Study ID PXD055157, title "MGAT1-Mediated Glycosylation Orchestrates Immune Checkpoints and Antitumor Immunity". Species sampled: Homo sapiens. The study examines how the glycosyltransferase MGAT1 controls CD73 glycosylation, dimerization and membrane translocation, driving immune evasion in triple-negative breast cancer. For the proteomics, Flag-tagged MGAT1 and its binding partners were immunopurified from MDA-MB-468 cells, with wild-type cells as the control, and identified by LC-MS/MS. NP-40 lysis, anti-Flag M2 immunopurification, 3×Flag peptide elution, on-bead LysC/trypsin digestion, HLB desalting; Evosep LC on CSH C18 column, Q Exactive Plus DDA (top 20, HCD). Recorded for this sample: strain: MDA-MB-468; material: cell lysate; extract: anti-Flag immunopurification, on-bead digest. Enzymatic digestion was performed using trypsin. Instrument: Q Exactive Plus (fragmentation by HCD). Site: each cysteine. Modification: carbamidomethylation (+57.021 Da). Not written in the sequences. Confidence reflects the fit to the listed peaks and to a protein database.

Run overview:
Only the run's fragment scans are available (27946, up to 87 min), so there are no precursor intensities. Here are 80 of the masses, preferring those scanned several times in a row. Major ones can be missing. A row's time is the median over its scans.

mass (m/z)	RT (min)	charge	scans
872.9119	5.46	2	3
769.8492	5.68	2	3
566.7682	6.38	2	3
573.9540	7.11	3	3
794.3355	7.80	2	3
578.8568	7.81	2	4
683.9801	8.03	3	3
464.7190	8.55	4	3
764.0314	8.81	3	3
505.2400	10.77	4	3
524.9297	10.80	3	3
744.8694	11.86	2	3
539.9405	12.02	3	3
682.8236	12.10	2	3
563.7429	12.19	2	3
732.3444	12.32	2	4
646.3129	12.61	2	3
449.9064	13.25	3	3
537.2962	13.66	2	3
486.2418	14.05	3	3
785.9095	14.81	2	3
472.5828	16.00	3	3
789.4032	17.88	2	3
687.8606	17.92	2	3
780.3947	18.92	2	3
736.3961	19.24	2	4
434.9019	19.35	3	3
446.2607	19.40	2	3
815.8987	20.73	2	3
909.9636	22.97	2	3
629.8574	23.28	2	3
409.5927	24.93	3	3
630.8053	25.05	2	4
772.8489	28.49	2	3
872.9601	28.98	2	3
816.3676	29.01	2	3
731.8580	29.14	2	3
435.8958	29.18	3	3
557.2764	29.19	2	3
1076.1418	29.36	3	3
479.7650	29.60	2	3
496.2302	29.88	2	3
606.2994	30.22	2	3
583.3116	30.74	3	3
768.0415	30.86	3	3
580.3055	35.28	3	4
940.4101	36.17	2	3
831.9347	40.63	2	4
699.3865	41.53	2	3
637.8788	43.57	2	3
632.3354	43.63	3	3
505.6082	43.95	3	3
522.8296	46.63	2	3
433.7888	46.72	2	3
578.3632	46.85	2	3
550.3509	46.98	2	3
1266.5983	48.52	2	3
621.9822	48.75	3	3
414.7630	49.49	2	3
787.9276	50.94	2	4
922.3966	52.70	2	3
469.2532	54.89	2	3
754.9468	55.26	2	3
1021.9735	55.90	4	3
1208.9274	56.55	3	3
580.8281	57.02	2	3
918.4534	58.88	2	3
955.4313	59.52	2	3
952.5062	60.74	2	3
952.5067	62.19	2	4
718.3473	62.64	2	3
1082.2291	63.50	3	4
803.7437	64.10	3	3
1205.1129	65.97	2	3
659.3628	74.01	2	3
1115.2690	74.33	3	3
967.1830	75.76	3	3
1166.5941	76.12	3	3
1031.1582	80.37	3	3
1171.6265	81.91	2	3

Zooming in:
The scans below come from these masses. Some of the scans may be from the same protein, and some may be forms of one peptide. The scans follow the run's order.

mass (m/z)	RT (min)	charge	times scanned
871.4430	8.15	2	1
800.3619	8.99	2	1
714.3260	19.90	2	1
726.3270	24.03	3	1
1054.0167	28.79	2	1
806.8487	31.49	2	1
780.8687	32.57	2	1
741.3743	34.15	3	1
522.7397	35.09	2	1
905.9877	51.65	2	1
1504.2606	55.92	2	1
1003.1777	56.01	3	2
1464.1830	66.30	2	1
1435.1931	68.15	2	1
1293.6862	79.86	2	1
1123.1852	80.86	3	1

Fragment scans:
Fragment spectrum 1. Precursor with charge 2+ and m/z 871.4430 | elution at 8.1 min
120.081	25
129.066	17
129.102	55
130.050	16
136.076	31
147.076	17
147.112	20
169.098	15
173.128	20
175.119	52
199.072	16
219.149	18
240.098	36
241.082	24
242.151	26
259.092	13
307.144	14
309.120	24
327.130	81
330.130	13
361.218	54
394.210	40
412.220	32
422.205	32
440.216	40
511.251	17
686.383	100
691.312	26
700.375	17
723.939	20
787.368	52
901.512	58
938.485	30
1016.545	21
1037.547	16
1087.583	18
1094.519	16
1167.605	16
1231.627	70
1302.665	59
Peak assignments: {"y6": 686.38, "b3": 327.13, "y12": 1231.63, "y13": 1302.67, "y8": 901.51, "y3": 361.22, "y1": 175.12, "b4": 440.22, "b2": 240.10, "a4": 412.22, "b4-H2O": 422.21, "internal IAG": 242.15, "b3-H2O": 309.12, "y9": 1016.55, "y10": 1087.58, "internal AG": 129.07, "b5": 511.25}
Hits: {"(-17.03)-QQSIAGSADSKPIDVSR": "99%"}
Protein: Aminoacyl tRNA synthase complex-interacting multifunctional protein 1 (AIMP1, Q12904)

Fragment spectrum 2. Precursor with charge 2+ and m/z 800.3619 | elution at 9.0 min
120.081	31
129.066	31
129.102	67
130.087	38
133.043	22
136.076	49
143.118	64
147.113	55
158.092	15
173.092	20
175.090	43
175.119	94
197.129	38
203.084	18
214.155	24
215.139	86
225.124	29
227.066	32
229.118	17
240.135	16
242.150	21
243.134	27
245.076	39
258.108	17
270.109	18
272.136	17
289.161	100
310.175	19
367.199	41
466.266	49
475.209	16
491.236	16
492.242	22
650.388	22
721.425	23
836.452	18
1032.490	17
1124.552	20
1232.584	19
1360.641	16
Peak assignments: {"y1-H2O": 129.10, "y1": 147.11, "y4": 466.27, "immonium Y": 136.08, "a2": 175.09, "y3": 367.20, "y1-NH3": 130.09, "y7": 721.43, "immonium C(cam)": 133.04, "y6": 650.39, "y10": 1124.55, "y2": 310.18, "y8": 836.45, "b2": 203.08, "internal DAA": 258.11}
Hits: {"MADGTCQDAAIVGYK": "99%"}
Protein: Profilin-1 (PFN1, P07737)

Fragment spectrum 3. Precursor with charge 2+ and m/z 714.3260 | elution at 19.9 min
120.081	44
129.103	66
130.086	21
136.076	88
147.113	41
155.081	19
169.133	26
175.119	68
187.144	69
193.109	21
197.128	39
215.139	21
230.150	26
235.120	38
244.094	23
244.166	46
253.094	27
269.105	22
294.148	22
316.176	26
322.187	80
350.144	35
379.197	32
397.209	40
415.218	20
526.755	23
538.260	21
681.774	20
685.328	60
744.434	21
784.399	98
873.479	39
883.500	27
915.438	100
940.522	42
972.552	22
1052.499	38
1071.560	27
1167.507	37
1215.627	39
Peak assignments: {"y7": 915.44, "y6": 784.40, "immonium Y": 136.08, "y2": 322.19, "y1": 175.12, "y5": 685.33, "immonium F": 120.08, "y8": 1052.50, "internal PDH": 350.14, "internal DH": 253.09, "y8²⁺": 526.76, "internal HM": 269.11, "y4": 538.26}
Hits: {"YPDHMVFSEFR": "99%"}
Protein: Unconventional myosin-XVIIIa (MYO18A, Q92614)

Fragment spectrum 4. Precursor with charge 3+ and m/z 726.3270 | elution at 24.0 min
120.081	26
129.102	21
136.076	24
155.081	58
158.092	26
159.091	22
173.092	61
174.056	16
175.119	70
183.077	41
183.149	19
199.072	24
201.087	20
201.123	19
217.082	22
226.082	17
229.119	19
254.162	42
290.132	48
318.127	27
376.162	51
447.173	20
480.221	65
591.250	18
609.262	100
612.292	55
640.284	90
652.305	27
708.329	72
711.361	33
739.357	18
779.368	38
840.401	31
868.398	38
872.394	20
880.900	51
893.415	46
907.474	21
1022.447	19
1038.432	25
Peak assignments: {"y4": 609.26, "internal PRPCE": 640.28, "y5": 708.33, "y1": 175.12, "y3": 480.22, "a2": 173.09, "y2-NH3": 376.16, "y14²⁺": 880.90, "y7": 893.42, "internal PR": 254.16, "b2-H2O": 183.08, "y6": 779.37, "b6-H2O": 652.31, "y1-NH3": 158.09, "b9-H2O": 1038.43, "internal TD-H2O": 199.07, "immonium W": 159.09, "internal TD": 217.08, "y14-NH3²⁺": 872.39, "b2": 201.09, "internal EV-CO": 201.12, "y8": 1022.45, "internal EV": 229.12, "y4-H2O": 591.25, "internal PRPCEV": 739.36}
Hits: {"EATDPRPCEVENAVESW(+31.99)R": "90%"}
Protein: F-actin-capping protein subunit alpha-2 (CAPZA2, P47755)

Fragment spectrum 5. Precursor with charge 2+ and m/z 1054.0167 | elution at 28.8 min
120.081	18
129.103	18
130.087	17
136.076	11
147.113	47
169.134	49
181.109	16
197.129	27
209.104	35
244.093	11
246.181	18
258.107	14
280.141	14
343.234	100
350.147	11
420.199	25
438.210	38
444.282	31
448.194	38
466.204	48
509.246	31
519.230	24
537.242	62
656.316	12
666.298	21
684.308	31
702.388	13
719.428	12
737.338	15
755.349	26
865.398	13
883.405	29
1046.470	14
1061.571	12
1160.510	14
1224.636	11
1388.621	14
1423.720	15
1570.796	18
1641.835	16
Peak assignments: {"y3": 343.23, "b6": 537.24, "internal PV-CO": 169.13, "b5": 466.20, "y1": 147.11, "a5": 438.21, "b5-H2O": 448.19, "internal AH": 209.10, "y4": 444.28, "b7": 684.31, "a6": 509.25, "b9": 883.41, "internal PV": 197.13, "b8": 755.35, "b6-H2O": 519.23, "b7-H2O": 666.30, "immonium F": 120.08, "y2": 246.18, "y1-H2O": 129.10, "y13": 1570.80, "y1-NH3": 130.09, "y14": 1641.84, "internal AH-CO": 181.11, "y12": 1423.72, "b8-H2O": 737.34, "b3": 258.11, "b13": 1388.62, "b10": 1046.47, "internal AAH": 280.14, "b11": 1160.51, "b9-H2O": 865.40, "y6-NH3": 702.39, "a7": 656.32, "y9": 1061.57, "immonium Y": 136.08, "y10": 1224.64, "internal DQ": 244.09}
Hits: {"EGAAHAFAQYNLDQFTPVK": "99%"}
Protein: F-actin-capping protein subunit alpha-2 (CAPZA2, P47755)

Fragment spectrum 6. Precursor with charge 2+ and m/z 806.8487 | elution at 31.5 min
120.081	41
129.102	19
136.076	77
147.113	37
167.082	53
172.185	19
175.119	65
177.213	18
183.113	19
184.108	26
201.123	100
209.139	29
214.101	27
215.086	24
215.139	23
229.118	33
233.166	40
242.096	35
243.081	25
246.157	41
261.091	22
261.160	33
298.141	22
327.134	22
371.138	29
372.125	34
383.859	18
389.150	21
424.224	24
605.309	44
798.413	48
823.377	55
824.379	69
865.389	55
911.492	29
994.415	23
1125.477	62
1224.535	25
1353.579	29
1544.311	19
Peak assignments: {"y1": 175.12, "y9": 1125.48, "y7": 865.39, "y5": 605.31, "y2": 246.16, "b2-H2O": 242.10, "b3-NH3": 372.13, "y11": 1353.58, "b3-H2O": 371.14, "b2-NH3": 243.08, "y10": 1224.54, "b3": 389.15}
Hits: {"QMEVMEMEVMEAR": "99%"}
Protein: Unconventional myosin-XVIIIa (MYO18A, Q92614)

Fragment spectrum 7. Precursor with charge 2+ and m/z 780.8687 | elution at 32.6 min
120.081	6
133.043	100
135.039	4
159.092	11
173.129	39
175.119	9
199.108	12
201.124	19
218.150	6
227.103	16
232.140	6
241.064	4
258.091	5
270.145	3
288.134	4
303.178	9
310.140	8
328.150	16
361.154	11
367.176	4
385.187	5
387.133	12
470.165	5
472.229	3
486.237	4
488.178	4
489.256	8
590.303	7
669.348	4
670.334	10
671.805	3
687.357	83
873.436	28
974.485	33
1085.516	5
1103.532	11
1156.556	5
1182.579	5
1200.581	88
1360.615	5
Peak assignments: {"immonium C(cam)": 133.04, "y10": 1200.58, "y6": 687.36, "a2": 173.13, "y8": 974.49, "y7": 873.44, "b2": 201.12, "internal PE": 227.10, "internal PET": 328.15, "internal CPE": 387.13, "internal PT": 199.11, "y9": 1103.53, "b3": 361.15, "immonium W": 159.09, "y6-NH3": 670.33, "y1": 175.12, "y3": 303.18, "y4": 489.26, "internal PET-H2O": 310.14, "y5": 590.30, "y2": 232.14, "y11": 1360.62, "internal TWP": 385.19, "y10-H2O": 1182.58, "y9-H2O": 1085.52, "internal CP": 258.09, "internal TWPT": 486.24, "internal TWP-H2O": 367.18, "internal TW": 288.13, "internal CPET": 488.18, "y6-H2O": 669.35, "y4-NH3": 472.23, "y11-H2O²⁺": 671.81}
Hits: {"SLCPETWPTWAGR": "90%"}

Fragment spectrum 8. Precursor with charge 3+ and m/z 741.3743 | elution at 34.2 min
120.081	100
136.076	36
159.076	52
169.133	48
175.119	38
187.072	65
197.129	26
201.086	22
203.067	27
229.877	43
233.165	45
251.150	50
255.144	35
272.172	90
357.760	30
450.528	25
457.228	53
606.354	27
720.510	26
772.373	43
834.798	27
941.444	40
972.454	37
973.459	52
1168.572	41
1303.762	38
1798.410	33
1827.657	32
Peak assignments: {"immonium F": 120.08, "y2": 272.17, "internal EG": 187.07, "internal EG-CO": 159.08, "b2": 251.15, "internal PV-CO": 169.13, "y7": 772.37, "y11": 1168.57, "b7": 941.44, "y1": 175.12, "y9": 972.45, "y2-NH3": 255.14, "internal PV": 197.13, "internal AE": 201.09}
Hits: {"LHFVHCFLPVAEGWAGEPR": "90%"}
Protein: Unconventional myosin-XVIIIa (MYO18A, Q92614)

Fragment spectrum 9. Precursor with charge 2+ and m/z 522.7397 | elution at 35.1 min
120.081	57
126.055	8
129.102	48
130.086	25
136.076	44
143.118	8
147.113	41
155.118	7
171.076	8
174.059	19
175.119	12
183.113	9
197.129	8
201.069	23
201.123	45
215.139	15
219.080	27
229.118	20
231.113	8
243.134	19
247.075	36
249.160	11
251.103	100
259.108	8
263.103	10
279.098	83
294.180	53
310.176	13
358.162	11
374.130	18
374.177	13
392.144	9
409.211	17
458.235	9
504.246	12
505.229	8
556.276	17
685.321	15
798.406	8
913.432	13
Peak assignments: {"immonium F": 120.08, "y2": 294.18, "y1-H2O": 129.10, "y1": 147.11, "b2": 247.08, "a2": 219.08, "y1-NH3": 130.09, "y4": 556.28, "y3": 409.21, "y5": 685.32, "y7": 913.43, "internal DIE": 358.16, "internal EFD": 392.14, "y6": 798.41, "internal DIEF": 505.23}
Hits: {"MDIEFDFK": "99%"}
Protein: Unconventional myosin-Ib (MYO1B, O43795) (or a close relative)

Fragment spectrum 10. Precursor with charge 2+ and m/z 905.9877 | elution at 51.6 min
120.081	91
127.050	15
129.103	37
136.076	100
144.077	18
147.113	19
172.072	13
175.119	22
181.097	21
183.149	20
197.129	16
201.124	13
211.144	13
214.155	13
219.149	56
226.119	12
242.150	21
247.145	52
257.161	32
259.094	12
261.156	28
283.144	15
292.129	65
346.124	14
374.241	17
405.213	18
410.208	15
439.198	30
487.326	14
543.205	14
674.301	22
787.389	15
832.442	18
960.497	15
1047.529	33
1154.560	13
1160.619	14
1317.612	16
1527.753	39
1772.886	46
Peak assignments: {"immonium Y": 136.08, "immonium F": 120.08, "internal YQ": 292.13, "a2": 219.15, "b2": 247.15, "y1-H2O": 129.10, "y10": 1047.53, "internal FYQ": 439.20, "y2": 261.16, "internal QL": 242.15, "y1": 147.11, "internal YQL": 405.21, "y7": 832.44, "y3": 374.24, "y9": 960.50, "b3": 410.21, "y11": 1160.62, "internal SEE": 346.12, "y4": 487.33, "internal LS": 201.12, "internal QL-CO": 214.16, "internal EE": 259.09}
Hits: {"VFYQLLSGASEELLNK": "99%"}
Protein: Unconventional myosin-Ib (MYO1B, O43795)

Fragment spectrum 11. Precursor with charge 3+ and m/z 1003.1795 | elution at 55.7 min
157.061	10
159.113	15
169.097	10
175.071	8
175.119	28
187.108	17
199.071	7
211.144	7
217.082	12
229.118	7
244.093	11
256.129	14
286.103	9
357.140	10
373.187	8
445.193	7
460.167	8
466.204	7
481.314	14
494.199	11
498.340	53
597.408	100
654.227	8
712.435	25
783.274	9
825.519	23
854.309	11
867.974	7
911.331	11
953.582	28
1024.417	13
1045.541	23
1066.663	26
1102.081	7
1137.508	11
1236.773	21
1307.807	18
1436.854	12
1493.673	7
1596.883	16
Peak assignments: {"y5": 597.41, "y4": 498.34, "y1": 175.12, "y8": 953.58, "y9": 1066.66, "y6": 712.44, "y19²⁺": 1045.54, "y7": 825.52, "y11": 1236.77, "y12": 1307.81, "b2": 187.11, "y14": 1596.88, "a2": 159.11, "y4-NH3": 481.31, "b3-H2O": 256.13, "internal SE": 217.08, "y13": 1436.85, "internal PSGDH": 494.20, "internal PSGD": 357.14, "b2-H2O": 169.10, "internal SS-H2O": 157.06, "internal SS": 175.07, "internal PSGDHC": 654.23, "internal LD": 229.12, "internal SELD": 445.19, "y20²⁺": 1102.08, "internal LP": 211.14, "internal SE-H2O": 199.07}
Hits: {"VSSSSELDLPSGDHCEAGLLQLDVPLLR": "99%"}
Protein: Unconventional myosin-XVIIIa (MYO18A, Q92614)

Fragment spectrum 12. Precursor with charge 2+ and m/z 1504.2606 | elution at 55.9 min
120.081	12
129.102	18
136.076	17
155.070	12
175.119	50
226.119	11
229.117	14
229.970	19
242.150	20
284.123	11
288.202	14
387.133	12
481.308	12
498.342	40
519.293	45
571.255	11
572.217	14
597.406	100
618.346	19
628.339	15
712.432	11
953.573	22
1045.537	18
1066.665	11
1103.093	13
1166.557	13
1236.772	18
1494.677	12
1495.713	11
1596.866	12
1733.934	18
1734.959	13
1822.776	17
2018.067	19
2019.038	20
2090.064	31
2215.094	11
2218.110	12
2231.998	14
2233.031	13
The same neutral mass as scan 11, in a different charge state and at about the same time. The peaks in common include that scan's y4, y5, y6, y8, y9, y11, y14 and y19²⁺.
Peak assignments: {"y5": 597.41, "y1": 175.12, "y4": 498.34, "y19": 2090.06, "y8": 953.57, "internal LQ": 242.15, "y19²⁺": 1045.54, "y11": 1236.77, "y15": 1733.93, "internal LD": 229.12, "y2": 288.20, "y14": 1596.87, "y4-NH3": 481.31, "y9": 1066.67, "y6": 712.43}
Hits: {"VSSSSELDLPSGDHCEAGLLQLDVPLLR": "90%"}
Protein: Unconventional myosin-XVIIIa (MYO18A, Q92614)

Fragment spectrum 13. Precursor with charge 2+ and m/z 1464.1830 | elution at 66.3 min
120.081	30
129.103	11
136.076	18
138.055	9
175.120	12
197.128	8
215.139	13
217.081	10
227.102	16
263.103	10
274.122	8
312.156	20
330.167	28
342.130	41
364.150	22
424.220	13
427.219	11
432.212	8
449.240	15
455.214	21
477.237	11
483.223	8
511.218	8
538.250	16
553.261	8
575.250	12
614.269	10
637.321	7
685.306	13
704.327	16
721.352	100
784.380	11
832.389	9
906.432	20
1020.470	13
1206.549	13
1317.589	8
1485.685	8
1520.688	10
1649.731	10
Peak assignments: {"b6": 721.35, "internal PED": 342.13, "immonium F": 120.08, "b3": 330.17, "internal TDF": 364.15, "internal PEDI": 455.21, "b3-H2O": 312.16, "y8": 906.43, "immonium Y": 136.08, "internal PE": 227.10, "y6-NH3": 704.33, "a4": 449.24, "y3": 424.22, "b2": 215.14, "y9": 1020.47, "y10": 1206.55, "y1-H2O": 129.10, "b4": 477.24, "y13": 1649.73, "internal TD": 217.08, "y12": 1520.69, "internal DF": 263.10, "b7-H2O": 832.39, "y4": 553.26, "y11-NH3": 1317.59, "b2-H2O": 197.13, "internal TDFF": 511.22}
Hits: {"ITDFFPEDITVEWQWNGQPAENYK": "90%"}

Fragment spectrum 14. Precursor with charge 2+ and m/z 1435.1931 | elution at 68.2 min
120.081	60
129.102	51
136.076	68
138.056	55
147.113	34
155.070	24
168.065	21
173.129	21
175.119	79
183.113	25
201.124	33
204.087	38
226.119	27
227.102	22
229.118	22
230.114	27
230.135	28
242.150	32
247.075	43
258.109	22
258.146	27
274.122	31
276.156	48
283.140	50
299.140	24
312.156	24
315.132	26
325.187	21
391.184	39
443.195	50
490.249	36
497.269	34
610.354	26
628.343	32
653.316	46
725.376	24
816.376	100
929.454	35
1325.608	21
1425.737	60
Peak assignments: {"y6": 816.38, "immonium Y": 136.08, "y12": 1425.74, "y1-H2O": 129.10, "b4-H2O": 443.20, "internal PGQ": 283.14, "y2": 276.16, "y5": 653.32, "b2": 247.08, "y3": 391.18, "y4": 490.25, "y7": 929.45, "y1": 147.11, "internal PGQTL": 497.27, "y2-H2O": 258.15, "internal PGQTLI": 610.35, "internal GEQ": 315.13}
Hits: {"MDLTVNGEQLDLDPGQTLIYYVDEK": "90%"}
Protein: Epithelial cell adhesion molecule (EPCAM, P16422)

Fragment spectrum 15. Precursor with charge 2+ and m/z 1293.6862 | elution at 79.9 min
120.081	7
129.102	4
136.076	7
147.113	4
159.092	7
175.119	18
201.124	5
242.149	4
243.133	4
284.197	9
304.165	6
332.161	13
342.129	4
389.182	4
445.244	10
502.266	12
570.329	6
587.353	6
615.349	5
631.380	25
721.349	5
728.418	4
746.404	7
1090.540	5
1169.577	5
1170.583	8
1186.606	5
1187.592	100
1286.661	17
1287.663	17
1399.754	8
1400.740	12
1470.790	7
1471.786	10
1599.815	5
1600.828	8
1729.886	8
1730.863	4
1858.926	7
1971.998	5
Peak assignments: -
Hits: unidentified

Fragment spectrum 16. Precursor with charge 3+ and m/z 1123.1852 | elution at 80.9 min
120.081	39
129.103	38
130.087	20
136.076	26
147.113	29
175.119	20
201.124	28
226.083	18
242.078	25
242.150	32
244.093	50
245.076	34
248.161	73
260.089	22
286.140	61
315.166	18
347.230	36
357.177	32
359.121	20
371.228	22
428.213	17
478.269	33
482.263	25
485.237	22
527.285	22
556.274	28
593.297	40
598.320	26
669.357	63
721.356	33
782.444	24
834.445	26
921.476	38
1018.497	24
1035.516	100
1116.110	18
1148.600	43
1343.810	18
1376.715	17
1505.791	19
Peak assignments: {"y9": 1035.52, "y2": 248.16, "b7": 669.36, "b3": 286.14, "internal EN": 244.09, "y10": 1148.60, "y5": 593.30, "y1-H2O": 129.10, "y8": 921.48, "y3": 347.23, "internal ED": 245.08, "y4": 478.27, "y6": 721.36, "internal LQ": 242.15, "internal DLQ": 357.18, "y1": 147.11, "internal SL": 201.12, "y7": 834.45, "b6": 598.32, "y9-NH3": 1018.50, "b8": 782.44, "b5": 527.29, "internal DEN": 359.12, "y1-NH3": 130.09, "internal EN-H2O": 226.08, "internal INS": 315.17, "y12": 1376.72, "internal DLQA": 428.21}
Hits: {"IGDLQAAIEDEMESDENEDLINSLQDMVTK picked at isotope +2": "95%"}
Protein: Unconventional myosin-XVIIIa (MYO18A, Q92614)

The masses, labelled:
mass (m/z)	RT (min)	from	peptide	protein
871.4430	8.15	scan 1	(-17.03)-QQSIAGSADSKPIDVSR	AIMP1
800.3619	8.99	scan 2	MADGTCQDAAIVGYK	PFN1
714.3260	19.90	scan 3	YPDHMVFSEFR	MYO18A
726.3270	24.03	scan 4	EATDPRPCEVENAVESW(+31.99)R	CAPZA2
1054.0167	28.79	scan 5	EGAAHAFAQYNLDQFTPVK	CAPZA2
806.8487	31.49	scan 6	QMEVMEMEVMEAR	MYO18A
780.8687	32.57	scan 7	SLCPETWPTWAGR	-
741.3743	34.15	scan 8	LHFVHCFLPVAEGWAGEPR	MYO18A
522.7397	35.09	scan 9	MDIEFDFK	MYO1B (or a close relative)
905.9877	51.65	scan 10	VFYQLLSGASEELLNK	MYO1B
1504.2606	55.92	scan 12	VSSSSELDLPSGDHCEAGLLQLDVPLLR	MYO18A
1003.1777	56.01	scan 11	VSSSSELDLPSGDHCEAGLLQLDVPLLR	MYO18A
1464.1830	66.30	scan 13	ITDFFPEDITVEWQWNGQPAENYK	-
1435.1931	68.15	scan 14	MDLTVNGEQLDLDPGQTLIYYVDEK	EPCAM
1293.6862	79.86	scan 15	unknown	-
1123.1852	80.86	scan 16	IGDLQAAIEDEMESDENEDLINSLQDMVTK picked at isotope +2	MYO18A

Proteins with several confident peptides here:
- Scans 3, 6, 8, 11, 12 and 16: 5 peptides of Unconventional myosin-XVIIIa (MYO18A, Q92614). These scans cover residues 1041-1059, 1066-1093, 1112-1122, 1339-1351 and 1929-1958 of its 2054 residues.
- Scans 4 and 5: 2 peptides of F-actin-capping protein subunit alpha-2 (CAPZA2, P47755). These scans cover residues 48-66 and 104-121 of its 286 residues.
- Scans 9 and 10: 2 peptides of Unconventional myosin-Ib (MYO1B, O43795). These scans cover residues 170-177 and 207-222 of its 1136 residues. 1 of the peptides could also come from a close relative.